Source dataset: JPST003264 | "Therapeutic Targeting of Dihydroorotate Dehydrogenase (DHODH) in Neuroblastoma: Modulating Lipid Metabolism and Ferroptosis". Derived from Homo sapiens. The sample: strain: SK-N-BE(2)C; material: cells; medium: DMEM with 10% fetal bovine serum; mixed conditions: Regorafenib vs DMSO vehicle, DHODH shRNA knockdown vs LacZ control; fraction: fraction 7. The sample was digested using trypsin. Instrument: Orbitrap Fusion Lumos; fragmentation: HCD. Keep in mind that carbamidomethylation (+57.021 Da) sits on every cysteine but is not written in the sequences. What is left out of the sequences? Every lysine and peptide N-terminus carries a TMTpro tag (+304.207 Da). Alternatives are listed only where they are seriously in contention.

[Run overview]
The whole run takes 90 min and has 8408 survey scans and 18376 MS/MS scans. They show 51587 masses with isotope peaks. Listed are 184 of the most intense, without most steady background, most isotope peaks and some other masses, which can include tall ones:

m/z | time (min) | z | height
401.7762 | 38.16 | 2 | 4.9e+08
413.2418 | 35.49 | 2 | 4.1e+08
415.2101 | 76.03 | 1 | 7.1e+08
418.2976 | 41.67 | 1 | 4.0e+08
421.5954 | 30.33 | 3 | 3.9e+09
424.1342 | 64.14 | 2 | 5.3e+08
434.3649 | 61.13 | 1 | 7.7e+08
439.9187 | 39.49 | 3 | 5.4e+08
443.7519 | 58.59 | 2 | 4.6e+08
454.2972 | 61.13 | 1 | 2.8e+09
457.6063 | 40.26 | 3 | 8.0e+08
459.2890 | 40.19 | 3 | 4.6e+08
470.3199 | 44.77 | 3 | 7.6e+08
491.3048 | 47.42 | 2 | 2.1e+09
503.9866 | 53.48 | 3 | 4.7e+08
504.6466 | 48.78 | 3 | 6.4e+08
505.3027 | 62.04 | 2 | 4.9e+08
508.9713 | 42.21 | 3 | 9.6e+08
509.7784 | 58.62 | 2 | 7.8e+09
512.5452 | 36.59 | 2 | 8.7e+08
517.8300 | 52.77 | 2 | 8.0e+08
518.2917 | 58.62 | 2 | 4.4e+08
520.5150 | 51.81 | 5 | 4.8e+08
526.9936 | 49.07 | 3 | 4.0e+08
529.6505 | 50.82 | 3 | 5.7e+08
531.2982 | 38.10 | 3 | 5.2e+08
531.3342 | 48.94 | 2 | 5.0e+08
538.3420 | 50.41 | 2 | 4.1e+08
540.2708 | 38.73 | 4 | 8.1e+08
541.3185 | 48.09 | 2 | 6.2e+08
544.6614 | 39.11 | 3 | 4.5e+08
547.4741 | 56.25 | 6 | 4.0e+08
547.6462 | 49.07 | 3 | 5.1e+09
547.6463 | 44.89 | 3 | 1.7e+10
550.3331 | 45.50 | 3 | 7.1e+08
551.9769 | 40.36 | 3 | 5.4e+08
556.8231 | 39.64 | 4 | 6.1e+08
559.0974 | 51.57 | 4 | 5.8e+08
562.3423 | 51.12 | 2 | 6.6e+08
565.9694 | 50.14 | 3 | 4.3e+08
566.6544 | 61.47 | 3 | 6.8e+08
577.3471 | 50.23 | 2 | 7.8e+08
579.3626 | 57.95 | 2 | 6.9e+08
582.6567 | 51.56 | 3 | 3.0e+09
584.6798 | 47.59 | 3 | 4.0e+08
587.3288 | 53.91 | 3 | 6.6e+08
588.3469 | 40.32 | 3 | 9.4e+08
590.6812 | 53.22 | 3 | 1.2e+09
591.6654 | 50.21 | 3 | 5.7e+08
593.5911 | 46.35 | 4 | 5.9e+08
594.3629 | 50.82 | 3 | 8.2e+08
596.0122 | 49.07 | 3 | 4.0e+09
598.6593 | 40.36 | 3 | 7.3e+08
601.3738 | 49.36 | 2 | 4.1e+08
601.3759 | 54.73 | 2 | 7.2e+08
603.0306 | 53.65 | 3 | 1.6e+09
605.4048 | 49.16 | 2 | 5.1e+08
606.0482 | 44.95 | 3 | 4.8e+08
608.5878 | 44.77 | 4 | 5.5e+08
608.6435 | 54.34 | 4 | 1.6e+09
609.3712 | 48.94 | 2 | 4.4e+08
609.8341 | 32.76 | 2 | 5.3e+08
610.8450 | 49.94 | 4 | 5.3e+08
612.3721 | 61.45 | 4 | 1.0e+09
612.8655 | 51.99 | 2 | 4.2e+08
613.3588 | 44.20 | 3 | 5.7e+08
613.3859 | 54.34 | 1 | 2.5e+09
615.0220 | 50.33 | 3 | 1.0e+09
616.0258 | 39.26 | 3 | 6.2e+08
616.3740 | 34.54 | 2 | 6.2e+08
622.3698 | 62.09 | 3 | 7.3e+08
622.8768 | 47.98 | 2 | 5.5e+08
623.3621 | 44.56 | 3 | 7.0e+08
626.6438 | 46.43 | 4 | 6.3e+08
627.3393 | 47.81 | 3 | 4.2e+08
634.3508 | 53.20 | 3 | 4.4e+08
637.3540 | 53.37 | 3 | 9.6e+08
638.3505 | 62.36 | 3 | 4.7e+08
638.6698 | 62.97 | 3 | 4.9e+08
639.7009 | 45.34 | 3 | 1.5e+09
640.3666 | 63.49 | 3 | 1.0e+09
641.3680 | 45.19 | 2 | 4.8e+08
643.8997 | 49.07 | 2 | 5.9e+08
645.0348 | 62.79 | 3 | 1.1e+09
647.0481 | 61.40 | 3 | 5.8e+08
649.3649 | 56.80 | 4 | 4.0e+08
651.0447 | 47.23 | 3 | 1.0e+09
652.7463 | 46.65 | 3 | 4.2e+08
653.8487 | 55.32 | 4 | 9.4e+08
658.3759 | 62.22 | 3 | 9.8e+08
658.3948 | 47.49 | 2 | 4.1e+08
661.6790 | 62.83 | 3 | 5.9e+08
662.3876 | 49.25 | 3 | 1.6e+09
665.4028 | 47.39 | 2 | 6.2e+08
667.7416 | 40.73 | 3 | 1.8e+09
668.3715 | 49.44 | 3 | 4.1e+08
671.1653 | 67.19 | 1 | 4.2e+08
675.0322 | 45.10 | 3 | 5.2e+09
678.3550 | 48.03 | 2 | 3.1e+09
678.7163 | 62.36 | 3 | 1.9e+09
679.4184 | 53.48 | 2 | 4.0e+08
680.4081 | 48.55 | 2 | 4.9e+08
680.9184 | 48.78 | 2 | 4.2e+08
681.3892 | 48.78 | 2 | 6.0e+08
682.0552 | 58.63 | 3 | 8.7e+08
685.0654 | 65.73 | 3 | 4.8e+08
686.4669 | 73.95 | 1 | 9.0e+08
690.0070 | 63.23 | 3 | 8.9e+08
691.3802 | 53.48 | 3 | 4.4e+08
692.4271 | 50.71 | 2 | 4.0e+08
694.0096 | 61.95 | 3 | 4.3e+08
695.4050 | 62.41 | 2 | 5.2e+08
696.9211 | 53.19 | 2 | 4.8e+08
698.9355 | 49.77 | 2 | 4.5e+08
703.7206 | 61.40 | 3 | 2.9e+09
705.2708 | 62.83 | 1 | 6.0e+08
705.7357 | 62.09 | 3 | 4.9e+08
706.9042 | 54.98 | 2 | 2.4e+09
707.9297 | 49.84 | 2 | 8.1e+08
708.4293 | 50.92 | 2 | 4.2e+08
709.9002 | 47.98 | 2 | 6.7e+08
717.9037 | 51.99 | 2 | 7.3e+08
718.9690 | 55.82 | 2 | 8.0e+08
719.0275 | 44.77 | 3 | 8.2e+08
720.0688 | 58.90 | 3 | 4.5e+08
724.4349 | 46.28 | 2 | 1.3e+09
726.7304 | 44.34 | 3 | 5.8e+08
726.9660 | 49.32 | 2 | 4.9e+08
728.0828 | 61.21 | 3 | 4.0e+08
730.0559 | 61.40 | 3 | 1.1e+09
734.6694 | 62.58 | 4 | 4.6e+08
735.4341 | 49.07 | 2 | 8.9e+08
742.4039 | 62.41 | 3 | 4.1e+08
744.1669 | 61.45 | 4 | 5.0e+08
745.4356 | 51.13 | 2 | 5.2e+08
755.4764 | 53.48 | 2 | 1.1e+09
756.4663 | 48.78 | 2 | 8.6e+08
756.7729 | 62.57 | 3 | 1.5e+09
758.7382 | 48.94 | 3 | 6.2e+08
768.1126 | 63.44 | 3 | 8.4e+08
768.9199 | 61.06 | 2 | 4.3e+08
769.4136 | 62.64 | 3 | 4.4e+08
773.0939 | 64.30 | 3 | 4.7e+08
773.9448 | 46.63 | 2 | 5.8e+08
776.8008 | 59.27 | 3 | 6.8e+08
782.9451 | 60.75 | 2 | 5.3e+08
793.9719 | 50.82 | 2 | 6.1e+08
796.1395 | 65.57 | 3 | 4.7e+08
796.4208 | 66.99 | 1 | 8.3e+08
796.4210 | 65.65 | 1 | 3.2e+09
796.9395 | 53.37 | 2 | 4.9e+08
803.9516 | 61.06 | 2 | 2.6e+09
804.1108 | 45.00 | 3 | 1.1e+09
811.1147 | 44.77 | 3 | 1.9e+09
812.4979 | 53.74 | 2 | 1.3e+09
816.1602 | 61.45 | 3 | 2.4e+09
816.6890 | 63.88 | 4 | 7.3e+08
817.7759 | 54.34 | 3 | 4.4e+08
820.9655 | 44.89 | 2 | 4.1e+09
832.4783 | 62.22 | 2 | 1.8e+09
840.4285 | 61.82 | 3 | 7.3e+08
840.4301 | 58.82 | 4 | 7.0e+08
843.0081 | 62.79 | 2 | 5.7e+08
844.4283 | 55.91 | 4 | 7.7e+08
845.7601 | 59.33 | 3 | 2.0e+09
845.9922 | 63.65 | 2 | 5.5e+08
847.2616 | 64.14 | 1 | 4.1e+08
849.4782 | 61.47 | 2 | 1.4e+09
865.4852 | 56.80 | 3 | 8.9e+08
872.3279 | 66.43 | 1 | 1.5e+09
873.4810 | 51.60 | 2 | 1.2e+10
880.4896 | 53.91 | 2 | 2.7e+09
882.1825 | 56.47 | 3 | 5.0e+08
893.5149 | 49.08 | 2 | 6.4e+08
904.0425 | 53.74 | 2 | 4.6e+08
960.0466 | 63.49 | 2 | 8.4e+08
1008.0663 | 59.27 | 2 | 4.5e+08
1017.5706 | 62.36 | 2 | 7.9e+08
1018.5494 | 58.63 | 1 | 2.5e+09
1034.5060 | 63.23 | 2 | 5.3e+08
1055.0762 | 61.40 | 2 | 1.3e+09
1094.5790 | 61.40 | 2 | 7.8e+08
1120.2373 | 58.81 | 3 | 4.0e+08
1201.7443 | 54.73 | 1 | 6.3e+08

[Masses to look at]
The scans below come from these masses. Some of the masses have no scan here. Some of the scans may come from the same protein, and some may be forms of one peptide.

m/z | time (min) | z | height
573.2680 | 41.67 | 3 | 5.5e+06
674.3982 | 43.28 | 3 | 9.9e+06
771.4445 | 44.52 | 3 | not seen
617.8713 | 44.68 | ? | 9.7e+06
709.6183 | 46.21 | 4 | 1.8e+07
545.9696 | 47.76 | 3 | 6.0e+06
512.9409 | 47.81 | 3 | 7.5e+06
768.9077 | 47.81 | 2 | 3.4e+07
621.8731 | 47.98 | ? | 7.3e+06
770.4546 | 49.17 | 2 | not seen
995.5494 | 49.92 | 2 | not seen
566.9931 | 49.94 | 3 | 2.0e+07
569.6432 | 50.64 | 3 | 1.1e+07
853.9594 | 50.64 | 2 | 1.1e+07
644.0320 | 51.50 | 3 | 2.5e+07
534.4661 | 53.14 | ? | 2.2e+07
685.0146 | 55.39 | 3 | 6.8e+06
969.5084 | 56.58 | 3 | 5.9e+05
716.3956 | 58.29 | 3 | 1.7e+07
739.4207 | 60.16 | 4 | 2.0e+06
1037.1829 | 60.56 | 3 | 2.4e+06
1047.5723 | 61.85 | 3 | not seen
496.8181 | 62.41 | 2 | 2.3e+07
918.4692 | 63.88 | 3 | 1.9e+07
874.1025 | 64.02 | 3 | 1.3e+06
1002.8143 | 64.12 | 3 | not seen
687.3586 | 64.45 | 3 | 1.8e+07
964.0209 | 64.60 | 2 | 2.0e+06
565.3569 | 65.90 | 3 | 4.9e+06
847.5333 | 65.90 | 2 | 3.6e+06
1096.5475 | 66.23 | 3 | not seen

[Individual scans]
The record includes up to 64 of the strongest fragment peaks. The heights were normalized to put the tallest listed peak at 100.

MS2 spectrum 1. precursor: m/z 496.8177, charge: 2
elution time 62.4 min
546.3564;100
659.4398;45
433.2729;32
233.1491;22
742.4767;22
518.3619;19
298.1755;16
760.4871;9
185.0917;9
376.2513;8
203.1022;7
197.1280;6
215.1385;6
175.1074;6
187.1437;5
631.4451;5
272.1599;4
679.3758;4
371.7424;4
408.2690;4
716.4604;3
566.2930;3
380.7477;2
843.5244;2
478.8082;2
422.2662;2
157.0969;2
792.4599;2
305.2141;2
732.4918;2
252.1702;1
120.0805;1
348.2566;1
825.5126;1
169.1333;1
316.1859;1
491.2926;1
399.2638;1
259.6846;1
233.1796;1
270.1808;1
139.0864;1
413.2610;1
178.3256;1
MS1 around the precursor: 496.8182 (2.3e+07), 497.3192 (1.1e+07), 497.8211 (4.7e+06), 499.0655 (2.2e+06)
Annotation: 175.1074 is internal TT-CO, 185.0917 is internal TT-H2O, 203.1022 is internal TT, 215.1385 is y2-H2O, 233.1491 is y2, 305.2141 is intact tag, 316.1859 is y3-H2O, 348.2566 is a1, 376.2513 is b1, 433.2729 is b2, 518.3619 is a3, 546.3564 is b3, 631.4451 is a4, 659.4398 is b4, 732.4918 is a5, 742.4767 is b5-H2O, 760.4871 is b5, 843.5244 is b6-H2O
ID: AGILTTL [high, 95%]
Protein: DNA replication licensing factor MCM7 (MCM7, P33993)

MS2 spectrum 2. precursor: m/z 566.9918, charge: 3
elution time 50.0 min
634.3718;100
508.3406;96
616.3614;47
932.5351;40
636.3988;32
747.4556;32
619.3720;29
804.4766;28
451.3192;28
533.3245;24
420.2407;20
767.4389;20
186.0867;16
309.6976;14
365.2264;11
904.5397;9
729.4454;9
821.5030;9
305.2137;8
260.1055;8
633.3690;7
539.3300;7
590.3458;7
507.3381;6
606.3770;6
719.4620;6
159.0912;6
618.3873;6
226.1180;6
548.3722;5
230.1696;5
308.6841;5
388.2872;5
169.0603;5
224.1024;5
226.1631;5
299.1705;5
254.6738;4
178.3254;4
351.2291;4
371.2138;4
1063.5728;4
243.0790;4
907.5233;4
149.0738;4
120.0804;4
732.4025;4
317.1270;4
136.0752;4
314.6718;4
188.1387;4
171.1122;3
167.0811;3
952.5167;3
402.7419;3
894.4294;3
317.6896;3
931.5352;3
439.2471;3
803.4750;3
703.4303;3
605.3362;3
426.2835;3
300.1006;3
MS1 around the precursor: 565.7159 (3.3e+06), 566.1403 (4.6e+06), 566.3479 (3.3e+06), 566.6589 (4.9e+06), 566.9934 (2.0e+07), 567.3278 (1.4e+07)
Annotation: 171.1122 is internal IG, 186.0867 is internal GQ, 226.1631 is y1^2+, 254.6738 is y2^2+, 260.1055 is internal QM, 299.1705 is internal IGQ, 305.2137 is intact tag, 317.1270 is internal GQM, 420.2407 is b1, 451.3192 is y1, 508.3406 is y2, 533.3245 is b2, 606.3770 is a3, 616.3614 is b3-H2O, 618.3873 is y3-H2O, 619.3720 is y3-NH3, 634.3718 is b3, 636.3988 is y3, 719.4620 is a4, 729.4454 is b4-H2O, 747.4556 is b4, 767.4389 is y4, 804.4766 is b5, 904.5397 is a6, 932.5351 is b6, 952.5167 is y6, 1063.5728 is b7
ID: DLTIGQMQGK [very high, 99%]
Protein: Protein phosphatase methylesterase 1 (PPME1, Q9Y570)

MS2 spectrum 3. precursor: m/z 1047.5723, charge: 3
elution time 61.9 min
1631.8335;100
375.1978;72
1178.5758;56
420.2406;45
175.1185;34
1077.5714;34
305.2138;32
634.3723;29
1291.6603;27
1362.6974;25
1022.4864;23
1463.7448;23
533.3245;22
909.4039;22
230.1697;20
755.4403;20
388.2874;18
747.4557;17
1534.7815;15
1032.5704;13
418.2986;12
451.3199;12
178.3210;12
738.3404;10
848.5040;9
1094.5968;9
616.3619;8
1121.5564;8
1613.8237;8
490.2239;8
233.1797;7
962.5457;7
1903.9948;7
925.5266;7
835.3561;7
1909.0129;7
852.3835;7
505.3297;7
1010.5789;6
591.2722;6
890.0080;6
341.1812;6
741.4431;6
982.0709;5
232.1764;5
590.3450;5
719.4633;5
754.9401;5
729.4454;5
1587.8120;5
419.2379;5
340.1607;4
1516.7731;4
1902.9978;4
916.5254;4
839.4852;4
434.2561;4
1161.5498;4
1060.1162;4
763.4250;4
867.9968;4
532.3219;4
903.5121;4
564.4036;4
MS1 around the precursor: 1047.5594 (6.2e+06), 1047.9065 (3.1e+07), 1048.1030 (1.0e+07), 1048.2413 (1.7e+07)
Annotation: 175.1185 is y1, 305.2138 is intact tag, 341.1812 is internal PATA, 375.1978 is y3, 420.2406 is b1, 490.2239 is y4, 505.3297 is a2, 533.3245 is b2, 591.2722 is y5, 616.3619 is b3-H2O, 634.3723 is b3, 719.4633 is a4, 729.4454 is b4-H2O, 738.3404 is y6, 747.4557 is b4, 755.4403 is b8^2+, 763.4250 is internal TNDK, 835.3561 is y7-NH3, 839.4852 is b10^2+, 848.5040 is b5, 852.3835 is y7, 890.0080 is b11^2+, 909.4039 is y8, 916.5254 is b12-H2O^2+, 925.5266 is b12^2+, 962.5457 is b6, 982.0709 is b13^2+, 1010.5789 is b14^2+, 1022.4864 is y9, 1032.5704 is y17^2+, 1060.1162 is b15^2+, 1077.5714 is b7, 1121.5564 is y10, 1161.5498 is y11-NH3, 1178.5758 is y11, 1291.6603 is y12, 1362.6974 is y13, 1463.7448 is y14, 1516.7731 is y15-H2O, 1534.7815 is y15, 1613.8237 is y16-H2O, 1631.8335 is y16
ID: DITLTNDKPATAIGVIGNFTDAER [very high, 99%]
Protein: Kinesin-1 heavy chain (KIF5B, P33176)

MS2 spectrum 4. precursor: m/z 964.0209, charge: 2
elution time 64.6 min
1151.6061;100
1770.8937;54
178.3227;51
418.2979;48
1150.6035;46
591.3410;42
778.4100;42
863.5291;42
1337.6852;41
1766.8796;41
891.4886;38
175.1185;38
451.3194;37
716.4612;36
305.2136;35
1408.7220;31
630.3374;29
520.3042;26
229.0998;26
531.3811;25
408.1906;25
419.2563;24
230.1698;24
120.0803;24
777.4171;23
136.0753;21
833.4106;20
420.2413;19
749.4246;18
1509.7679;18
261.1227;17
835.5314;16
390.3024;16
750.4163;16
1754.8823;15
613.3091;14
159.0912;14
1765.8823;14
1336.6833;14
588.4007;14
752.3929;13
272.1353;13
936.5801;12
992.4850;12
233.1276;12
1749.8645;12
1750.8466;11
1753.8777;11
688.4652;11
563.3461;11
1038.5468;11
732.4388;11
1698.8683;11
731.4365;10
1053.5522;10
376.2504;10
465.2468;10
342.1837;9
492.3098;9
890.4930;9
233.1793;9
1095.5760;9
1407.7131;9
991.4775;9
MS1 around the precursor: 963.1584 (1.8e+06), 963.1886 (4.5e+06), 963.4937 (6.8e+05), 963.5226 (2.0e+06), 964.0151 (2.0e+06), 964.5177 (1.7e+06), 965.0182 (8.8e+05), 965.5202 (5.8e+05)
Annotation: 120.0803 is F immonium, 136.0753 is Y immonium, 159.0912 is W immonium, 175.1185 is y1, 272.1353 is y2-NH3, 305.2136 is intact tag, 342.1837 is internal LPM, 408.1906 is internal PYF, 419.2563 is b1, 492.3098 is a2, 520.3042 is b2, 563.3461 is a3, 591.3410 is b3, 613.3091 is y5-NH3, 630.3374 is y5, 749.4246 is a4, 777.4171 is b4, 890.4930 is y7, 1053.5522 is y8, 1150.6035 is y9, 1336.6833 is y10, 1407.7131 is y11
ID: NTAWPYFLPMLNR [high, 90%]
Protein: V-type proton ATPase subunit H (ATP6V1H, Q9UI12)

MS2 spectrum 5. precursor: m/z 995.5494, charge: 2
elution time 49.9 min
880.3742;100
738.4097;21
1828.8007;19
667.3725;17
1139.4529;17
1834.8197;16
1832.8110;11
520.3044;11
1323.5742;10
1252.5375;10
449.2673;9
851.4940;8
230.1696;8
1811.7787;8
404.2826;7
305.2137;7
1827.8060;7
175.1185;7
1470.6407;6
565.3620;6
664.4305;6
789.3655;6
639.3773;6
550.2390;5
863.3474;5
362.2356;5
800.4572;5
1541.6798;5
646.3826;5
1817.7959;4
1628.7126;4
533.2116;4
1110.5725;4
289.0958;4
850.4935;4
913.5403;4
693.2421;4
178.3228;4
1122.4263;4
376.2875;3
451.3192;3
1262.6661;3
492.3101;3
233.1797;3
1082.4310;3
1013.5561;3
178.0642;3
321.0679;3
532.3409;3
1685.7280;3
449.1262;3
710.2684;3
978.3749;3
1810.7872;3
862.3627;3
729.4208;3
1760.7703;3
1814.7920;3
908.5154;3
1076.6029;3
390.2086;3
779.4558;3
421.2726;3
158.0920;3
Annotation: 305.2137 is intact tag, 376.2875 is a1, 404.2826 is b1, 451.3192 is y1, 532.3409 is b2, 565.3620 is y3, 646.3826 is b3, 664.4305 is y4, 729.4208 is b4-CH4SO, 779.4558 is y5, 800.4572 is b5-CH4SO, 850.4935 is y6, 913.5403 is b6-CH4SO, 1013.5561 is y7, 1076.6029 is b7-CH4SO, 1262.6661 is b9-CH4SO
ID: VQNM(ox)ALYADVGGK [high, 90%]
Protein: Translocon-associated protein subunit delta (SSR4, P51571)

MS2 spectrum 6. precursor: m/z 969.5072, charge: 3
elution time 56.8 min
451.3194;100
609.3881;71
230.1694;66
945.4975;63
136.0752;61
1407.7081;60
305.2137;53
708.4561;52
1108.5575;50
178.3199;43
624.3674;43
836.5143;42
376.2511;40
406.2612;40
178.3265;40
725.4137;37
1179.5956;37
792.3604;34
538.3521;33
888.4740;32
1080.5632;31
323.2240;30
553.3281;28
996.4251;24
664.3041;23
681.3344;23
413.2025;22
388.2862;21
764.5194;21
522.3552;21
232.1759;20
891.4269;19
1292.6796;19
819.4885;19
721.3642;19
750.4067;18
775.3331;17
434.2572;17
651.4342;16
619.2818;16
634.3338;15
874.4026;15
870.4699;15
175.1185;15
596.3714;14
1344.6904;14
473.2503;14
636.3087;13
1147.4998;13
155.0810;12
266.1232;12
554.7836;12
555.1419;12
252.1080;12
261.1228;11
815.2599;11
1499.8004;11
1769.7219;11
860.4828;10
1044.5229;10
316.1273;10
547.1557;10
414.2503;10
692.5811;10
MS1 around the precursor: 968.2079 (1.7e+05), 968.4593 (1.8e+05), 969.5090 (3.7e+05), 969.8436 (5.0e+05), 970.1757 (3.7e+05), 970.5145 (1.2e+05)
Annotation: 136.0752 is Y immonium, 252.1080 is internal NH, 266.1232 is internal HQ, 305.2137 is intact tag, 406.2612 is b1, 413.2025 is internal LDPS, 451.3194 is y1, 522.3552 is y2, 553.3281 is b2, 596.3714 is a3, 609.3881 is y3, 624.3674 is b3, 664.3041 is internal PSLDNH, 708.4561 is y4, 725.4137 is b4, 750.4067 is y11^2+, 819.4885 is y5-NH3, 836.5143 is y5, 860.4828 is a5, 870.4699 is b5-H2O, 888.4740 is b5, 945.4975 is b6, 1080.5632 is a7, 1108.5575 is b7, 1179.5956 is b8, 1292.6796 is b9, 1407.7081 is b10, 1499.8004 is y11
ID: TFATYGYALDPSLDNHQVSAK [very high, 99%]
Protein: Pre-mRNA-processing factor 17 (CDC40, O60508)

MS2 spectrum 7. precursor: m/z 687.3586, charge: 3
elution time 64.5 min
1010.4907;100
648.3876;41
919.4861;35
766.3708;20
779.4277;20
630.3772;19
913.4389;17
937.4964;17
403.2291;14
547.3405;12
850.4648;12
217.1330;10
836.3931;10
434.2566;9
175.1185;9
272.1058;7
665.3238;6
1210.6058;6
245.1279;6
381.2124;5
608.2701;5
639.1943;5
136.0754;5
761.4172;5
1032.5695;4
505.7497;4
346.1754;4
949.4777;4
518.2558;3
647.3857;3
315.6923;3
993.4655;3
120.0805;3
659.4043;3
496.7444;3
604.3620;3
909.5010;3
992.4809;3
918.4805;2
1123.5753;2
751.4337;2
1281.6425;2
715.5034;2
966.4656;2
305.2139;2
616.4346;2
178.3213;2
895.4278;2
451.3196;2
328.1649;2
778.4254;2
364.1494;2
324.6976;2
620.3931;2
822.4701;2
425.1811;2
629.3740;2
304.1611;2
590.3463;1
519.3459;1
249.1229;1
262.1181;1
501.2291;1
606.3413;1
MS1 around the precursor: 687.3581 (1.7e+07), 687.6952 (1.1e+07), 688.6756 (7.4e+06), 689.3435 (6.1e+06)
Annotation: 120.0805 is F immonium, 175.1185 is y1, 217.1330 is internal PF-CO, 245.1279 is internal PF, 249.1229 is internal FT, 304.1611 is y2, 305.2139 is intact tag, 328.1649 is internal PFT-H2O, 346.1754 is internal PFT, 364.1494 is internal TFD, 403.2291 is y3, 434.2566 is b1, 496.7444 is y8-H2O^2+, 501.2291 is y4-NH3, 505.7497 is y8^2+, 518.2558 is y4, 519.3459 is a2, 547.3405 is b2, 608.2701 is internal PFTFD, 620.3931 is a3, 630.3772 is b3-H2O, 648.3876 is b3, 665.3238 is y5, 751.4337 is a4, 761.4172 is b4-H2O, 766.3708 is y6, 779.4277 is b4, 822.4701 is a5, 850.4648 is b5, 895.4278 is y7-H2O, 909.5010 is a6, 913.4389 is y7, 919.4861 is b6-H2O, 937.4964 is b6, 992.4809 is y8-H2O, 993.4655 is y8-NH3, 1010.4907 is y8, 1032.5695 is b7-H2O, 1123.5753 is y9, 1210.6058 is y10, 1281.6425 is y11
ID: ELTMASLPFTFDVER [very high, 99%]
Protein: 5'-3' exoribonuclease 2 (XRN2, Q9H0D6)

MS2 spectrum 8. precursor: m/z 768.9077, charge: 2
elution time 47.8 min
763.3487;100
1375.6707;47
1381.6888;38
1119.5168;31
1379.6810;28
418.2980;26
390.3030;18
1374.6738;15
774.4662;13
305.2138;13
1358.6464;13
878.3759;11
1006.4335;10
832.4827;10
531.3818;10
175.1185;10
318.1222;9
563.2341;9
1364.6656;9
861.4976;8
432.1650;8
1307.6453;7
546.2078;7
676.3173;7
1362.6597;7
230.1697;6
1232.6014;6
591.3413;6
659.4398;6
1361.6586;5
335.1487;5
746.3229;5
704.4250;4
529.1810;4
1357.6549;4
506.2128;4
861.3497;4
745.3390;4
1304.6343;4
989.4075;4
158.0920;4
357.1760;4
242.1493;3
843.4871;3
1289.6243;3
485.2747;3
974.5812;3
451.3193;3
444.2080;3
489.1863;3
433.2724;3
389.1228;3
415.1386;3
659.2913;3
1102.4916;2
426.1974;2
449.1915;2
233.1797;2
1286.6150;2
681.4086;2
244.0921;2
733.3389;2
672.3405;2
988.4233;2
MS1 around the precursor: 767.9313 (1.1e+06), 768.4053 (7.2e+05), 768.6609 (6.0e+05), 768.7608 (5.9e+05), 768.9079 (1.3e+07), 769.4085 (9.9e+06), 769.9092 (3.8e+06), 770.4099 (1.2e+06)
Annotation: 158.0920 is y1-NH3, 175.1185 is y1, 242.1493 is internal LQ, 244.0921 is internal QD, 305.2138 is intact tag, 318.1222 is y2-NH3, 335.1487 is y2, 357.1760 is internal LQD, 389.1228 is internal GGNC, 390.3030 is a1, 418.2980 is b1, 432.1650 is y3-NH3, 444.2080 is internal LQDS, 449.1915 is y3, 489.1863 is y4-NH3, 506.2128 is y4, 531.3818 is b2, 546.2078 is y5-NH3, 563.2341 is y5, 659.2913 is y6-NH3, 659.4398 is b3, 676.3173 is y6, 745.3390 is y7-H2O, 746.3229 is y7-NH3, 763.3487 is y7, 774.4662 is b4, 843.4871 is b5-H2O, 861.3497 is y8-NH3, 861.4976 is b5, 878.3759 is y8, 974.5812 is b6, 988.4233 is y9-H2O, 989.4075 is y9-NH3, 1006.4335 is y9, 1102.4916 is y10-NH3, 1119.5168 is y10
ID: ILQDSLGGNCR [very high, 99%]
Protein: Kinesin-1 heavy chain (KIF5B, P33176) (or a close relative)

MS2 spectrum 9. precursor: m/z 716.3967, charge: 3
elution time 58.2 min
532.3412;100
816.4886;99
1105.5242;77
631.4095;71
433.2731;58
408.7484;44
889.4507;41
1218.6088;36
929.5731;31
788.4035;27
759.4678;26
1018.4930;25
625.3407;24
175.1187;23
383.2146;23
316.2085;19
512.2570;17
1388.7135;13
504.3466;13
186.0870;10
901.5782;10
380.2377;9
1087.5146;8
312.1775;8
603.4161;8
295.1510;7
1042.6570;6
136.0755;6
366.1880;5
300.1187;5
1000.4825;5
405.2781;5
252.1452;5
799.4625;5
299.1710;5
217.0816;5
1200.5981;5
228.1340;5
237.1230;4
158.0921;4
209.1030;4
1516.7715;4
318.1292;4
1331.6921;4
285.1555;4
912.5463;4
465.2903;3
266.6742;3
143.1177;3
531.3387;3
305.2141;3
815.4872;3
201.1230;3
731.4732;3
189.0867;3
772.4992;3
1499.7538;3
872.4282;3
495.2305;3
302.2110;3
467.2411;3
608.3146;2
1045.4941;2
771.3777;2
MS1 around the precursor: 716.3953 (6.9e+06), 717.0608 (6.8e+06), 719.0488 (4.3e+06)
Annotation: 136.0755 is Y immonium, 158.0921 is y1-NH3, 175.1187 is y1, 186.0870 is internal QG, 189.0867 is internal SE-CO, 201.1230 is internal LS, 209.1030 is internal AH, 217.0816 is internal SE, 228.1340 is internal VQ, 285.1555 is internal VQG, 295.1510 is y2-NH3, 299.1710 is internal QGL, 300.1187 is internal SET-H2O, 305.2141 is intact tag, 312.1775 is y2, 318.1292 is internal SET, 366.1880 is y3-NH3, 383.2146 is y3, 405.2781 is a1, 433.2731 is b1, 495.2305 is y4-NH3, 504.3466 is a2, 512.2570 is y4, 532.3412 is b2, 603.4161 is a3, 608.3146 is y5-NH3, 625.3407 is y5, 631.4095 is b3, 731.4732 is a4, 759.4678 is b4, 771.3777 is y6-NH3, 788.4035 is y6, 799.4625 is b5-NH3, 816.4886 is b5, 872.4282 is y7-NH3, 889.4507 is y7, 901.5782 is a6, 912.5463 is b6-NH3, 929.5731 is b6, 1000.4825 is y8-H2O, 1018.4930 is y8, 1042.6570 is b7, 1087.5146 is y9-H2O, 1105.5242 is y9, 1200.5981 is y10-H2O, 1218.6088 is y10, 1331.6921 is y11, 1388.7135 is y12, 1499.7538 is y13-NH3, 1516.7715 is y13
ID: QVVQGLLSETYLEAHR [very high, 99%]
Protein: DNA replication licensing factor MCM7 (MCM7, P33993)

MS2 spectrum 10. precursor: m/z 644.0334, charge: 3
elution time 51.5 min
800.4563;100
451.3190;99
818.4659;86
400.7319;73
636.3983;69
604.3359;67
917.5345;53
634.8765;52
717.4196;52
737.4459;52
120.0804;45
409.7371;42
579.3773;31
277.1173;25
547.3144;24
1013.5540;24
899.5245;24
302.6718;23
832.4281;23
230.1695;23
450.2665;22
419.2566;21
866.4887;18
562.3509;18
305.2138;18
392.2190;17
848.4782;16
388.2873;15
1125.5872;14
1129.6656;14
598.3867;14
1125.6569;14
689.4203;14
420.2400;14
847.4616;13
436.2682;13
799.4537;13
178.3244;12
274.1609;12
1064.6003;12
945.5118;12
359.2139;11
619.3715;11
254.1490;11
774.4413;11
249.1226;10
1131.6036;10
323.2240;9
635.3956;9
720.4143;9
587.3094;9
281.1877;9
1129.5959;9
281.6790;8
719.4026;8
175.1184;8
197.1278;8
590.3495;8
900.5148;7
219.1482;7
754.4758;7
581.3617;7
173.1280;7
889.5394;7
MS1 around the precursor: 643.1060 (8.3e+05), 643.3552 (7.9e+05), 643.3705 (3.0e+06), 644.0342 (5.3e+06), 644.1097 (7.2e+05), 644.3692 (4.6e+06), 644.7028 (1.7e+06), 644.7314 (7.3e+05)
Annotation: 120.0804 is F immonium, 249.1226 is internal FE-CO, 277.1173 is internal FE, 281.6790 is y2-NH3^2+, 305.2138 is intact tag, 419.2566 is b1, 451.3190 is y1, 547.3144 is b2, 562.3509 is y2-NH3, 579.3773 is y2, 587.3094 is b3-NH3, 604.3359 is b3, 619.3715 is y3-NH3, 636.3983 is y3, 689.4203 is a4, 717.4196 is b4, 720.4143 is y4-NH3, 737.4459 is y4, 800.4563 is b5-H2O, 818.4659 is b5, 848.4782 is y5-H2O, 866.4887 is y5, 889.5394 is a6, 899.5245 is b6-H2O, 900.5148 is b6-NH3, 917.5345 is b6, 1013.5540 is y6, 1064.6003 is b7
ID: NQGLTVFETGQK [very high, 99%]
Protein: Pre-mRNA-processing factor 17 (CDC40, O60508)

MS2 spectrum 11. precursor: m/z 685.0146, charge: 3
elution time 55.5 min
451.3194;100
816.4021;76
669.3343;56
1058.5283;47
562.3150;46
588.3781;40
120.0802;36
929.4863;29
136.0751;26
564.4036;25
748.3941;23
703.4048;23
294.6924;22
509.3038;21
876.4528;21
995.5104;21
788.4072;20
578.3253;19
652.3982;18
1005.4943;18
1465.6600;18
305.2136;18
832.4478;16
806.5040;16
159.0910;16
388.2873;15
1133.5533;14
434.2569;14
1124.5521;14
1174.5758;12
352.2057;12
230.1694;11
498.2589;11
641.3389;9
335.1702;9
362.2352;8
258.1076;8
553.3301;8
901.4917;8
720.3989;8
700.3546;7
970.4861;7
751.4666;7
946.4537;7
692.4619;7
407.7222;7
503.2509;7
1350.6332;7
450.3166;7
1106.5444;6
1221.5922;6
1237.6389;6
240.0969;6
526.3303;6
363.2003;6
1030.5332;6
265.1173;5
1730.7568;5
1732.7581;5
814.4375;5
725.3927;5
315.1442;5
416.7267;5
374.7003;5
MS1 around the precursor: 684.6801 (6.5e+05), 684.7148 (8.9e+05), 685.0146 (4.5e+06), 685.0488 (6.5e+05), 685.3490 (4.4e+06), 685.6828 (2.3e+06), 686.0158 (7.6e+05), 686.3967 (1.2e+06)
Annotation: 120.0802 is F immonium, 136.0751 is Y immonium, 294.6924 is y2^2+, 305.2136 is intact tag, 352.2057 is y3^2+, 362.2352 is b1, 407.7222 is y4-H2O^2+, 416.7267 is y4^2+, 451.3194 is y1, 498.2589 is y5^2+, 509.3038 is b2, 588.3781 is y2, 641.3389 is a3, 669.3343 is b3, 703.4048 is y3, 788.4072 is a4, 814.4375 is y4-H2O, 816.4021 is b4, 832.4478 is y4, 901.4917 is a5, 929.4863 is b5, 995.5104 is y5, 1030.5332 is a6, 1058.5283 is b6, 1106.5444 is y6-H2O, 1124.5521 is y6, 1221.5922 is b7, 1237.6389 is y7, 1350.6332 is b8, 1465.6600 is b9
ID: GFCFLEYEDHK [very high, 99%]
Protein: Heterogeneous nuclear ribonucleoprotein Q (SYNCRIP, O60506) (or a close relative)

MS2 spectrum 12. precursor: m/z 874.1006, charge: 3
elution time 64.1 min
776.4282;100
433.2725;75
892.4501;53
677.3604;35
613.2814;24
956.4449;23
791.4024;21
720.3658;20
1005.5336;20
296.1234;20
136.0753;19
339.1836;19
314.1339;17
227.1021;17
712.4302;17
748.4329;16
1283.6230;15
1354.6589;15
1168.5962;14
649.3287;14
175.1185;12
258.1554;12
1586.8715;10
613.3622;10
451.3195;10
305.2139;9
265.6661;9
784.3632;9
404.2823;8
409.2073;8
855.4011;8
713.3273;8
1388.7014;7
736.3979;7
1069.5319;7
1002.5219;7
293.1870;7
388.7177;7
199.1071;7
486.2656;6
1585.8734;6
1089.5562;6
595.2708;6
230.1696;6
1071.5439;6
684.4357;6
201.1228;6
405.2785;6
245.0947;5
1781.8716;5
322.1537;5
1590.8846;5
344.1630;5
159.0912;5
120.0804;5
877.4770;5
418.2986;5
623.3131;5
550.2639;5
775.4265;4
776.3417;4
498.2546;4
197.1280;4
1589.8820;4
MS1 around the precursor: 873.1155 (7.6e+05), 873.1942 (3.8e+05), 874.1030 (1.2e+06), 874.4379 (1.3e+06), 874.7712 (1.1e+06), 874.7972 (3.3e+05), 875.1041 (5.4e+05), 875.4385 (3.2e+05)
Annotation: 136.0753 is Y immonium, 175.1185 is y1, 258.1554 is y2-CH4SO, 296.1234 is internal PES-H2O, 305.2139 is intact tag, 314.1339 is internal PES, 322.1537 is y2, 344.1630 is internal PM(ox)V, 405.2785 is a1, 433.2725 is b1, 486.2656 is y4-CH4SO, 498.2546 is internal PESLA, 550.2639 is y4, 613.2814 is internal PESLAD, 613.3622 is b3-CH4SO, 649.3287 is y5-CH4SO, 677.3604 is b3, 712.4302 is b4-CH4SO, 713.3273 is y5, 720.3658 is y6-CH4SO, 748.4329 is a4, 776.4282 is b4, 784.3632 is y6, 791.4024 is y7-CH4SO, 855.4011 is y7, 892.4501 is y8-CH4SO, 956.4449 is y8, 1002.5219 is b6, 1005.5336 is y9-CH4SO, 1069.5319 is y9, 1071.5439 is b7-H2O, 1089.5562 is b7, 1168.5962 is y10-CH4SO, 1283.6230 is y11-CH4SO, 1354.6589 is y12-CH4SO, 1388.7014 is b10
ID: QPM(ox)VPESLADYITAAYVEM(ox)R [very high, 99%]
Protein: DNA replication licensing factor MCM7 (MCM7, P33993)

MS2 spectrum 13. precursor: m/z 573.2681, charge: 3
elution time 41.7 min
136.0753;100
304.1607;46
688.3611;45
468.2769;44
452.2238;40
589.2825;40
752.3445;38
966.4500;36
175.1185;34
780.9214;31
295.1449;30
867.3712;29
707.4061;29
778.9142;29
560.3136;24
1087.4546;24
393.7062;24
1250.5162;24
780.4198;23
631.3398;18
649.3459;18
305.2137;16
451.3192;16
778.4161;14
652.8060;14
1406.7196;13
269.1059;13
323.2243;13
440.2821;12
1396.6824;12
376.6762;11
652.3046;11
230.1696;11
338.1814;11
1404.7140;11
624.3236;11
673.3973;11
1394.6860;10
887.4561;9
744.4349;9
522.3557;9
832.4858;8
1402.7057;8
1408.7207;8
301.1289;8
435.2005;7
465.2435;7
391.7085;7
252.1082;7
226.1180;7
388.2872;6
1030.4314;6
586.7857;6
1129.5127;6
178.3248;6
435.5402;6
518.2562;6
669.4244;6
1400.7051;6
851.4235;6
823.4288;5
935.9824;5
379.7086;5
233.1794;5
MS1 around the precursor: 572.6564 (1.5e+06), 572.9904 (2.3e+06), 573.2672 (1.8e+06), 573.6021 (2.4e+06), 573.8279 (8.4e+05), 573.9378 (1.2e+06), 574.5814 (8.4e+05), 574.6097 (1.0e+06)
Annotation: 136.0753 is Y immonium, 175.1185 is y1, 252.1082 is internal HN, 295.1449 is y4^2+, 301.1289 is internal YH, 305.2137 is intact tag, 338.1814 is y2, 376.6762 is y5^2+, 435.2005 is y3-NH3, 440.2821 is a1, 452.2238 is y3, 468.2769 is b1, 589.2825 is y4, 631.3398 is b2, 688.3611 is b3, 752.3445 is y5, 823.4288 is a4, 851.4235 is b4, 867.3712 is y6, 966.4500 is b5, 1030.4314 is y7, 1087.4546 is y8, 1129.5127 is b6, 1250.5162 is y9
ID: YYGYDYHNYR [very high, 99%]
Protein: Heterogeneous nuclear ribonucleoprotein Q (SYNCRIP, O60506)

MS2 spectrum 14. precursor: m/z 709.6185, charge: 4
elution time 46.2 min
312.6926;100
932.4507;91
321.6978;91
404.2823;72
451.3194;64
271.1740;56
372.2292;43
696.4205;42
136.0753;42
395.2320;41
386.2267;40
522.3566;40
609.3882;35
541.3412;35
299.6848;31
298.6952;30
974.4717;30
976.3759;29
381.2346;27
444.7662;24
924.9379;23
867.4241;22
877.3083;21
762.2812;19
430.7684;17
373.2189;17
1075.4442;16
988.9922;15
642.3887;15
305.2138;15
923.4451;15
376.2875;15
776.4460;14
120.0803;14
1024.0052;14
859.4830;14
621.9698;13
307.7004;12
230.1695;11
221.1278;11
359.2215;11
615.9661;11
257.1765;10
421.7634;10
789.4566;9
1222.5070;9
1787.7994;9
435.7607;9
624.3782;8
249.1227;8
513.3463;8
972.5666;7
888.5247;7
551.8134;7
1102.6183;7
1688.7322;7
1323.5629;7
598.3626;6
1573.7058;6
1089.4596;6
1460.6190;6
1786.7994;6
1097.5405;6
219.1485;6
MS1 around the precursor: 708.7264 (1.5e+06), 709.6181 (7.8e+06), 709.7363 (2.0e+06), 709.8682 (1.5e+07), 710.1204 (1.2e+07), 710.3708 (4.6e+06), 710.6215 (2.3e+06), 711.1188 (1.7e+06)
Annotation: 120.0803 is F immonium, 136.0753 is Y immonium, 221.1278 is internal TF-CO, 249.1227 is internal TF, 271.1740 is b2^2+, 305.2138 is intact tag, 312.6926 is b3-H2O^2+, 321.6978 is b3^2+, 376.2875 is a1, 386.2267 is b4-H2O^2+, 395.2320 is b4^2+, 404.2823 is b1, 435.7607 is b5-H2O^2+, 444.7662 is b5^2+, 451.3194 is y1, 513.3463 is a2, 522.3566 is y2, 541.3412 is b2, 551.8134 is b7^2+, 609.3882 is y3, 621.9698 is b13^3+, 624.3782 is b3-H2O, 642.3887 is b3, 696.4205 is y4, 789.4566 is b4, 859.4830 is y5, 867.4241 is y12^2+, 888.5247 is b5, 923.4451 is b13-H2O^2+, 924.9379 is y13^2+, 932.4507 is b13^2+, 972.5666 is y6, 974.4717 is y14^2+, 988.9922 is b14^2+, 1024.0052 is y15^2+, 1097.5405 is y16^2+, 1102.6183 is b7
ID: VHTFVVDCSNREDIYSSAK [very high, 99%]
Protein: Estradiol 17-beta-dehydrogenase 11 (HSD17B11, Q8NBQ5)

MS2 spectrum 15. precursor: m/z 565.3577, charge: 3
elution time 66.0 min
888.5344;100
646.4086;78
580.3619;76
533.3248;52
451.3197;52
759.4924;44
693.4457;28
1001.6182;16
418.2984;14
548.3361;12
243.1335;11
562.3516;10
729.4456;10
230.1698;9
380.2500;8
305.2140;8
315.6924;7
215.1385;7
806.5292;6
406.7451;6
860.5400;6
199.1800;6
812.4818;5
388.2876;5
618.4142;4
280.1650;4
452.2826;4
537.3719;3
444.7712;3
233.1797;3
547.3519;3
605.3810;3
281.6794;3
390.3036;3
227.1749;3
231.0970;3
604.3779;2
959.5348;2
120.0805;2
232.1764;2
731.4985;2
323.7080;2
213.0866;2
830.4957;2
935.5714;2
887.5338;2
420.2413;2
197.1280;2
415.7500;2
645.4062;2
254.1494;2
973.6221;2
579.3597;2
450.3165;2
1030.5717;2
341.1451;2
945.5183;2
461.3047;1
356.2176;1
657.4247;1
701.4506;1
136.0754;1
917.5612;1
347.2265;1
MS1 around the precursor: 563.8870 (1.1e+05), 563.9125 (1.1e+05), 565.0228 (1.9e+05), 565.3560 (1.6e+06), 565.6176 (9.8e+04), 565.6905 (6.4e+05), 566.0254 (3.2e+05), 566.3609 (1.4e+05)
Annotation: 199.1800 is internal IL-CO, 215.1385 is internal LE-CO, 227.1749 is internal IL, 243.1335 is internal LE, 281.6794 is y2-H2O^2+, 305.2140 is intact tag, 347.2265 is y3^2+, 356.2176 is internal ILE, 390.3036 is a1, 418.2984 is b1, 451.3197 is y1, 533.3248 is b2, 562.3516 is y2-H2O, 580.3619 is y2, 618.4142 is a3, 646.4086 is b3, 693.4457 is y3, 731.4985 is a4, 759.4924 is b4, 806.5292 is y4, 860.5400 is a5, 888.5344 is b5, 917.5612 is y5-H2O, 935.5714 is y5, 973.6221 is a6, 1001.6182 is b6
ID: LDILELLEK [very high, 99%]
Protein: Origin recognition complex subunit 4 (ORC4, O43929)

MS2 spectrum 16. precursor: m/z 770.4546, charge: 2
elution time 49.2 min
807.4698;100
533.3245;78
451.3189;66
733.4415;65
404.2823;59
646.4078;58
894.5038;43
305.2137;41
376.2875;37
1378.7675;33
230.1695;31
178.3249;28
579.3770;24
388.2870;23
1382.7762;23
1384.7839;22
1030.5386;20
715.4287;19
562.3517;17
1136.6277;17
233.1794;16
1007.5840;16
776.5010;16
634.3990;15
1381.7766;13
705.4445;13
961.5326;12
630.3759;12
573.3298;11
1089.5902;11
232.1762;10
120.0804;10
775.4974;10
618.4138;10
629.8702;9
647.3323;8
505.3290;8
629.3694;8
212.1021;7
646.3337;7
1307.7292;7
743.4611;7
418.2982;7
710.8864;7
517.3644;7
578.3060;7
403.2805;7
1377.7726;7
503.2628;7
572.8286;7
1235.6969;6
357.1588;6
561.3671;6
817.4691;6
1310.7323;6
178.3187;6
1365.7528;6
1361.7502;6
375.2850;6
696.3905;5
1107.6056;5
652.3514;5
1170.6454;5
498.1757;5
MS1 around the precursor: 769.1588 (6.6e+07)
Annotation: 305.2137 is intact tag, 357.1588 is internal PMQ, 376.2875 is a1, 404.2823 is b1, 451.3189 is y1, 505.3290 is a2, 533.3245 is b2, 561.3671 is y2-H2O, 562.3517 is y2-NH3, 579.3770 is y2, 618.4138 is a3, 646.4078 is b3, 705.4445 is a4, 715.4287 is b4-H2O, 733.4415 is b4, 807.4698 is y4, 894.5038 is y5, 961.5326 is b6, 1007.5840 is y6, 1089.5902 is b7, 1136.6277 is y7
ID: VELSPMQK [very high, 99%]
Protein: Chromodomain-helicase-DNA-binding protein 4 (CHD4, Q14839) (or a close relative)

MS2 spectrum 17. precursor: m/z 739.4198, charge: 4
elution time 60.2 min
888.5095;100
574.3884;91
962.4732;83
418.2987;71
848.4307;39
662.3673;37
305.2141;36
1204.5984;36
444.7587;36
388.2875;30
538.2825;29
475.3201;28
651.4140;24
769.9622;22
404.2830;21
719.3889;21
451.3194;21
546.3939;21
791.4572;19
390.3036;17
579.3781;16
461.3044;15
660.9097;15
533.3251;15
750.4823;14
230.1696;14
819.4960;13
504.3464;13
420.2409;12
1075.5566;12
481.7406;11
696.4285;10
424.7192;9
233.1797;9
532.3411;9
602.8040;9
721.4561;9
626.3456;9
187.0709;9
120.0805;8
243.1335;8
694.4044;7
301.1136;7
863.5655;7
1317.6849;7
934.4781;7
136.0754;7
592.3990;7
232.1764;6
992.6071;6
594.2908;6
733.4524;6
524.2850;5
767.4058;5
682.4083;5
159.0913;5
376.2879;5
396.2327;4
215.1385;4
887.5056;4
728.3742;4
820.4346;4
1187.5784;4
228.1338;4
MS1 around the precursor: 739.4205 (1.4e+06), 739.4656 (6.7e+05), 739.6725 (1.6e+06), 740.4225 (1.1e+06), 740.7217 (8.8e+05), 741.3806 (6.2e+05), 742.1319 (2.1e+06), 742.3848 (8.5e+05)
Annotation: 120.0805 is F immonium, 187.0709 is internal EG, 215.1385 is internal LE-CO, 228.1338 is internal NI, 243.1335 is internal LE, 301.1136 is internal GEN, 305.2141 is intact tag, 396.2327 is y4^2+, 420.2409 is b1, 444.7587 is y5^2+, 451.3194 is y1, 504.3464 is internal AK, 533.3251 is b2, 579.3781 is y2, 651.4140 is internal FAK, 660.9097 is y6^2+, 662.3673 is b3, 694.4044 is y3, 696.4285 is y7^2+, 719.3889 is b4, 750.4823 is internal VFAK, 769.9622 is y8^2+, 791.4572 is y4, 819.4960 is y9^2+, 820.4346 is a5, 848.4307 is b5, 888.5095 is y5, 934.4781 is a6, 962.4732 is b6, 1075.5566 is b7, 1187.5784 is b8-NH3, 1204.5984 is b8, 1317.6849 is b9
ID: DLEGENIEIVFAKPPDQK [very high, 99%]
Protein: Heterogeneous nuclear ribonucleoprotein Q (SYNCRIP, O60506)

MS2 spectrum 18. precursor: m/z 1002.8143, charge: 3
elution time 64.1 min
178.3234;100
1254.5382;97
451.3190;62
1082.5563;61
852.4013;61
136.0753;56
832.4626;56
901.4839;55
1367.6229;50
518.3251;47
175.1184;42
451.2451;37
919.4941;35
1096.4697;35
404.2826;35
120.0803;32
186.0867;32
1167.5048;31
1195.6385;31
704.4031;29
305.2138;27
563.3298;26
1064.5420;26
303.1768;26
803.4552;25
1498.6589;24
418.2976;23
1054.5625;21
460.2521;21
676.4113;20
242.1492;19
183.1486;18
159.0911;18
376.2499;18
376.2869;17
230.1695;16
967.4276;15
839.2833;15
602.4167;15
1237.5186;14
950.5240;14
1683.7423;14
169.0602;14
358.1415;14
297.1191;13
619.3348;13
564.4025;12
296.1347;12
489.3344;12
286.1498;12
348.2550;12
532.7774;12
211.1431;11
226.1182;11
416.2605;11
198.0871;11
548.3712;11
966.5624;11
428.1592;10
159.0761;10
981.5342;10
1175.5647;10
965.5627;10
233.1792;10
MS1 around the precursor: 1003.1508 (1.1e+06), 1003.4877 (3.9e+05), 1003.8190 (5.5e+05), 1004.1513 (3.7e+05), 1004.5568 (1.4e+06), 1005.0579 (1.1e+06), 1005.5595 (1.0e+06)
Annotation: 120.0803 is F immonium, 136.0753 is Y immonium, 159.0761 is internal SA, 159.0911 is W immonium, 175.1184 is y1, 186.0867 is internal QG, 242.1492 is internal LQ, 286.1498 is y2-NH3, 303.1768 is y2, 305.2138 is intact tag, 376.2869 is a1, 404.2826 is b1, 416.2605 is y3, 518.3251 is b2, 563.3298 is y4, 676.4113 is a3, 704.4031 is b3, 832.4626 is b4, 852.4013 is y6, 901.4839 is b5-H2O, 919.4941 is b5, 967.4276 is y7, 1054.5625 is a6, 1064.5420 is b6-H2O, 1082.5563 is b6, 1096.4697 is y8, 1167.5048 is y9, 1195.6385 is b7, 1237.5186 is y10-NH3, 1254.5382 is y10, 1367.6229 is y11, 1498.6589 is y12, 1683.7423 is y14
ID: VNWQSYLQGQMISAEDCEFIQR [very high, 99%]
Protein: V-type proton ATPase subunit H (ATP6V1H, Q9UI12)

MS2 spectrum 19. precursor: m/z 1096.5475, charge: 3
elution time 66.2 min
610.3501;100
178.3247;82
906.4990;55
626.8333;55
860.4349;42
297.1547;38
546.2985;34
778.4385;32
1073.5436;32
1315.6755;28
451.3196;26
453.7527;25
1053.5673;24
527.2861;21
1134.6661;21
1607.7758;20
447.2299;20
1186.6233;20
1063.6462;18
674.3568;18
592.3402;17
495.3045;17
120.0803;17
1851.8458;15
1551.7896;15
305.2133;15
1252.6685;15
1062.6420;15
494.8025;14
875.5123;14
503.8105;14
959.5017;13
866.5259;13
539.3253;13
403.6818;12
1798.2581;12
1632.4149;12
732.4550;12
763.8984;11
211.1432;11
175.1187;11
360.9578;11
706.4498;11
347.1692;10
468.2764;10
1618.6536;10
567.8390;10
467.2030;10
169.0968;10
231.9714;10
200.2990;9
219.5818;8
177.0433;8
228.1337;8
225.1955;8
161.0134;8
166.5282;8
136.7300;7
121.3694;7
Annotation: 120.0803 is F immonium, 169.0968 is internal PA, 175.1187 is y1, 228.1337 is internal LN, 297.1547 is internal PAQ, 305.2133 is intact tag, 347.1692 is internal AQF, 447.2299 is y4, 546.2985 is y5, 592.3402 is b3-H2O, 610.3501 is b3, 674.3568 is y6, 778.4385 is b5, 860.4349 is y7, 906.4990 is b6, 959.5017 is y8, 1053.5673 is b7, 1073.5436 is y9, 1186.6233 is y10, 1252.6685 is b9, 1315.6755 is y11, 1607.7758 is y13, 1851.8458 is y15
ID: GFTPAQFQAALDEYEELNVWQVNASR [very high, 99%]
Protein: DNA replication licensing factor MCM7 (MCM7, P33993)

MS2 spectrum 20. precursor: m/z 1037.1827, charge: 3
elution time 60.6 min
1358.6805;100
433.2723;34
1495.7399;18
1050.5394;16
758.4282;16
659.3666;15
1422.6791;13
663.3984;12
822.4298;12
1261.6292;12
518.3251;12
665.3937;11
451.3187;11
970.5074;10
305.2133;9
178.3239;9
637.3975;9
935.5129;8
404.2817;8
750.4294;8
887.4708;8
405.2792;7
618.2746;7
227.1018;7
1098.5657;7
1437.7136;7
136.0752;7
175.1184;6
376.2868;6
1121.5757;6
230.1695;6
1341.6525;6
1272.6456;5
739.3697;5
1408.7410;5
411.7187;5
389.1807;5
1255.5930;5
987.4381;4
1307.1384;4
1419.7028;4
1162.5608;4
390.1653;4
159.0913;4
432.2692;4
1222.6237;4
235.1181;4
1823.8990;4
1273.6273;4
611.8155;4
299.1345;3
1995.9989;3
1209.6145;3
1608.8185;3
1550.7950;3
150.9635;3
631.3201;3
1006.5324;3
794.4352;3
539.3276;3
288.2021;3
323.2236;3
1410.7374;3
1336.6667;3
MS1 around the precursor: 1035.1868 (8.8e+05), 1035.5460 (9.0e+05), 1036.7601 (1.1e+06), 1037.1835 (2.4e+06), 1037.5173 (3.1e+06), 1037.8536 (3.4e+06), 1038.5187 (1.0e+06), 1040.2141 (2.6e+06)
Annotation: 136.0752 is Y immonium, 159.0913 is W immonium, 175.1184 is y1, 288.2021 is y2, 305.2133 is intact tag, 389.1807 is internal PYQ, 390.1653 is internal PEY, 405.2792 is a1, 433.2723 is b1, 618.2746 is internal PEYLD, 659.3666 is b3, 758.4282 is y6, 794.4352 is a4, 822.4298 is b4, 887.4708 is y7, 935.5129 is b5, 970.5074 is y8-CH4SO, 1050.5394 is b6, 1098.5657 is y9-CH4SO, 1121.5757 is b7, 1162.5608 is y9, 1222.6237 is b8, 1261.6292 is y10-CH4SO, 1336.6667 is b10, 1358.6805 is y11-CH4SO, 1419.7028 is b11-H2O, 1422.6791 is y11, 1437.7136 is b11, 1495.7399 is y12-CH4SO, 1550.7950 is b12, 1608.8185 is y13-CH4SO, 1995.9989 is y18-CH4SO
ID: QPEYLDATGGTLHPYQM(ox)EGLNWLR [very high, 99%]
Protein: Chromodomain-helicase-DNA-binding protein 4 (CHD4, Q14839)

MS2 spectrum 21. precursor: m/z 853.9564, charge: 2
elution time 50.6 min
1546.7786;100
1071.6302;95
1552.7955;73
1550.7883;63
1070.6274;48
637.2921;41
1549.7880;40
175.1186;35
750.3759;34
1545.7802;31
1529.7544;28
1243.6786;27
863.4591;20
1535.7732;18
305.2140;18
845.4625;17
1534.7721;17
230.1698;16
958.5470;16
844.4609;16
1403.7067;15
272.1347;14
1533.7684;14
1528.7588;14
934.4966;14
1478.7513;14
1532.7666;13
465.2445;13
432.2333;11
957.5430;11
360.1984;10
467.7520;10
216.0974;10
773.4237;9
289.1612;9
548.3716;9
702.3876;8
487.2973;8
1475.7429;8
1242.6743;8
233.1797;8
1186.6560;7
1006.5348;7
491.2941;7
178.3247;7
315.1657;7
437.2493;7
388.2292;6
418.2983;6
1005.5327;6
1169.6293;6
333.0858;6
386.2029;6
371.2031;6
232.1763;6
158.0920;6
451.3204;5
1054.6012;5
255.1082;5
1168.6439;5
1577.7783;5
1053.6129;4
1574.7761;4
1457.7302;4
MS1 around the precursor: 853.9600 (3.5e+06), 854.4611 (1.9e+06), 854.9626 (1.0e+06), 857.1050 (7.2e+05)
Annotation: 158.0920 is y1-NH3, 175.1186 is y1, 272.1347 is y2-NH3, 289.1612 is y2, 305.2140 is intact tag, 315.1657 is internal SQV, 371.2031 is y3-NH3, 386.2029 is internal ASQV, 388.2292 is y3, 437.2493 is a1, 465.2445 is b1, 487.2973 is y4, 637.2921 is b3, 702.3876 is y6, 750.3759 is b4, 773.4237 is y7, 844.4609 is y8, 863.4591 is b5, 934.4966 is b6, 957.5430 is y9, 1005.5327 is b7, 1006.5348 is b7 isotope, 1070.6274 is y10, 1242.6743 is y12
ID: CGDLLAASQVVNR [very high, 99%]
Protein: Nuclear pore complex protein Nup93 (NUP93, Q8N1F7)

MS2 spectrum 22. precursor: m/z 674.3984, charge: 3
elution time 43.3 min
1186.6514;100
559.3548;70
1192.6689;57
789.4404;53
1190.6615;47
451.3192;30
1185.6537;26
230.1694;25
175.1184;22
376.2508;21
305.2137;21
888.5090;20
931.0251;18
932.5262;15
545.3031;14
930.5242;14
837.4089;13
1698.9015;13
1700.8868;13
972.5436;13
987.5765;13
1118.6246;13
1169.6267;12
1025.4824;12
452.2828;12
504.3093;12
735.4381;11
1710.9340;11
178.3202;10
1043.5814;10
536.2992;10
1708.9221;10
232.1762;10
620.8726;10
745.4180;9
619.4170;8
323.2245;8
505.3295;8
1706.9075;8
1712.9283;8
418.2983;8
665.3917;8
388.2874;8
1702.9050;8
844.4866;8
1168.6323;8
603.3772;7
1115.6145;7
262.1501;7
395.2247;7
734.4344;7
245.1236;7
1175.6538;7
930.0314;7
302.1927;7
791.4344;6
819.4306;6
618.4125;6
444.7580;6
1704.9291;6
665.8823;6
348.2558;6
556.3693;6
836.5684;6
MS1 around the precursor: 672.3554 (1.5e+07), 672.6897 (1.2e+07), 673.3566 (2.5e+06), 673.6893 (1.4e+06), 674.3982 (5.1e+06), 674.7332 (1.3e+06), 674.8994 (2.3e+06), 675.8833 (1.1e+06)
Annotation: 305.2137 is intact tag, 451.3192 is y1, 452.2828 is b1, 556.3693 is y4^2+, 1025.4824 is b6
ID: FQQSDDLKK [high, 90%]
Protein: Prolyl 3-hydroxylase OGFOD1 (OGFOD1, Q8N543)

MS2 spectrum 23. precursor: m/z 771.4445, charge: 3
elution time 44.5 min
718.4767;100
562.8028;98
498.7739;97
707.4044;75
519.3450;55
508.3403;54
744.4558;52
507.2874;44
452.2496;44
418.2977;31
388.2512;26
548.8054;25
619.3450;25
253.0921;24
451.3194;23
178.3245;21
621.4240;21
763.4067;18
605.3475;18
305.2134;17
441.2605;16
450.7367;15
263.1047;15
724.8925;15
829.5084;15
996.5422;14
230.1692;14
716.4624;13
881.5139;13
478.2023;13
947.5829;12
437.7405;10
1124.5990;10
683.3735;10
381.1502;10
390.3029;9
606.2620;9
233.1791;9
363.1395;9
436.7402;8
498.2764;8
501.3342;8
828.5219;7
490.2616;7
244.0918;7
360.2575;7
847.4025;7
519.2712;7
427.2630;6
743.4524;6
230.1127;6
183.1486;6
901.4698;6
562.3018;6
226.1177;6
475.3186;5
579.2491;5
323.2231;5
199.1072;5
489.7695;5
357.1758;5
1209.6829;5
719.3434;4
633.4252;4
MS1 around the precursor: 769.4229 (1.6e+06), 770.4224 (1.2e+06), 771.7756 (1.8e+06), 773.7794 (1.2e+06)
Annotation: 199.1072 is internal TP, 226.1177 is internal PQ, 230.1127 is internal QT, 244.0918 is internal DQ, 253.0921 is internal HD, 305.2134 is intact tag, 357.1758 is internal DQI, 381.1502 is internal QHD, 390.3029 is a1, 418.2977 is b1, 441.2605 is b5^2+, 451.3194 is y1, 478.2023 is internal PQHD, 489.7695 is b6-H2O^2+, 490.2616 is b6-NH3^2+, 498.7739 is b6^2+, 501.3342 is b2-H2O, 508.3403 is y2, 519.3450 is b2, 562.8028 is b7^2+, 606.2620 is internal PQHDQ, 619.3450 is b8^2+, 621.4240 is y3, 683.3735 is b9^2+, 707.4044 is y10-H2O^2+, 716.4624 is a4, 718.4767 is y4, 719.3434 is internal PQHDQI, 724.8925 is b10-H2O^2+, 744.4558 is b4, 829.5084 is y5-NH3, 881.5139 is b5, 947.5829 is y6, 996.5422 is b6, 1124.5990 is b7
ID: LTPQHDQIQTQPLGK [very high, 99%]
Protein: mRNA-decapping enzyme 1A (DCP1A, Q9NPI6)

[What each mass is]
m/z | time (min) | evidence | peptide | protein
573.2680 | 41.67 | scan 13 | YYGYDYHNYR | SYNCRIP
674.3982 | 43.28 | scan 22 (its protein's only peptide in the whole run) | FQQSDDLKK | OGFOD1 (rests on one peptide)
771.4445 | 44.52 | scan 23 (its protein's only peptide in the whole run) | LTPQHDQIQTQPLGK | DCP1A (rests on one peptide)
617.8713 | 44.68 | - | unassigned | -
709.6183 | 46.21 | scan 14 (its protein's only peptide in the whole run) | VHTFVVDCSNREDIYSSAK | HSD17B11 (rests on one peptide)
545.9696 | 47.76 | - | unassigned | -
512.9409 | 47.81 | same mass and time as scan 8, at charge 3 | ILQDSLGGNCR | KIF5B (or a close relative)
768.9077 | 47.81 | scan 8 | ILQDSLGGNCR | KIF5B (or a close relative)
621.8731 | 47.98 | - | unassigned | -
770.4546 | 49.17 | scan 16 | VELSPMQK | CHD4 (or a close relative)
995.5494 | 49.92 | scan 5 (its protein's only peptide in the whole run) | VQNM(ox)ALYADVGGK | SSR4 (rests on one peptide)
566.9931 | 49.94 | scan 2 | DLTIGQMQGK | PPME1
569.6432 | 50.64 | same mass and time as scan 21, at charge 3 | CGDLLAASQVVNR | NUP93
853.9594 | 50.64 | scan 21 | CGDLLAASQVVNR | NUP93
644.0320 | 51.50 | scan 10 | NQGLTVFETGQK | CDC40
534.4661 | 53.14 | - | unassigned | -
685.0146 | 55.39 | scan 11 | GFCFLEYEDHK | SYNCRIP (or a close relative)
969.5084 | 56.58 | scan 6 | TFATYGYALDPSLDNHQVSAK | CDC40
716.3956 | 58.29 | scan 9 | QVVQGLLSETYLEAHR | MCM7
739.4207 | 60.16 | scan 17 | DLEGENIEIVFAKPPDQK | SYNCRIP
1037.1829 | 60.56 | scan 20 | QPEYLDATGGTLHPYQM(ox)EGLNWLR | CHD4
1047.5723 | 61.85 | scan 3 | DITLTNDKPATAIGVIGNFTDAER | KIF5B
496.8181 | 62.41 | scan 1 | AGILTTL | MCM7
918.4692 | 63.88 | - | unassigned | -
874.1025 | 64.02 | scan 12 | QPM(ox)VPESLADYITAAYVEM(ox)R | MCM7
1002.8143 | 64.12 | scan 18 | VNWQSYLQGQMISAEDCEFIQR | ATP6V1H
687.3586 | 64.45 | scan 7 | ELTMASLPFTFDVER | XRN2
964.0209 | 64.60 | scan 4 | NTAWPYFLPMLNR | ATP6V1H
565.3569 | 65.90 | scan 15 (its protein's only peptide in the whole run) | LDILELLEK | ORC4 (rests on one peptide)
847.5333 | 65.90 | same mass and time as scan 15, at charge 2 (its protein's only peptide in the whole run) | LDILELLEK | ORC4 (rests on one peptide)
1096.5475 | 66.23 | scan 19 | GFTPAQFQAALDEYEELNVWQVNASR | MCM7

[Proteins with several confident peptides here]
- Scans 1, 9, 12 and 19: 4 peptides of DNA replication licensing factor MCM7 (MCM7, P33993). These scans cover residues 287-302, 472-478, 570-589 and 688-713 of its 719 residues.
- Scans 3 and 8: 2 peptides of Kinesin-1 heavy chain (KIF5B, P33176). These scans cover residues 285-295 and 395-418 of its 963 residues. 1 of the peptides could also come from a close relative.
- Scans 4 and 18: 2 peptides of V-type proton ATPase subunit H (ATP6V1H, Q9UI12). These scans cover residues 31-52 and 120-132 of its 483 residues.
- Scans 6 and 10: 2 peptides of Pre-mRNA-processing factor 17 (CDC40, O60508). These scans cover residues 131-151 and 162-173 of its 579 residues.
- Scans 11, 13 and 17: 3 peptides of Heterogeneous nuclear ribonucleoprotein Q (SYNCRIP, O60506). These scans cover residues 287-297, 395-412 and 469-478 of its 623 residues. 1 of the peptides could also come from a close relative.
- Scans 16 and 20: 2 peptides of Chromodomain-helicase-DNA-binding protein 4 (CHD4, Q14839). These scans cover residues 715-738 and 976-983 of its 1912 residues. 1 of the peptides could also come from a close relative.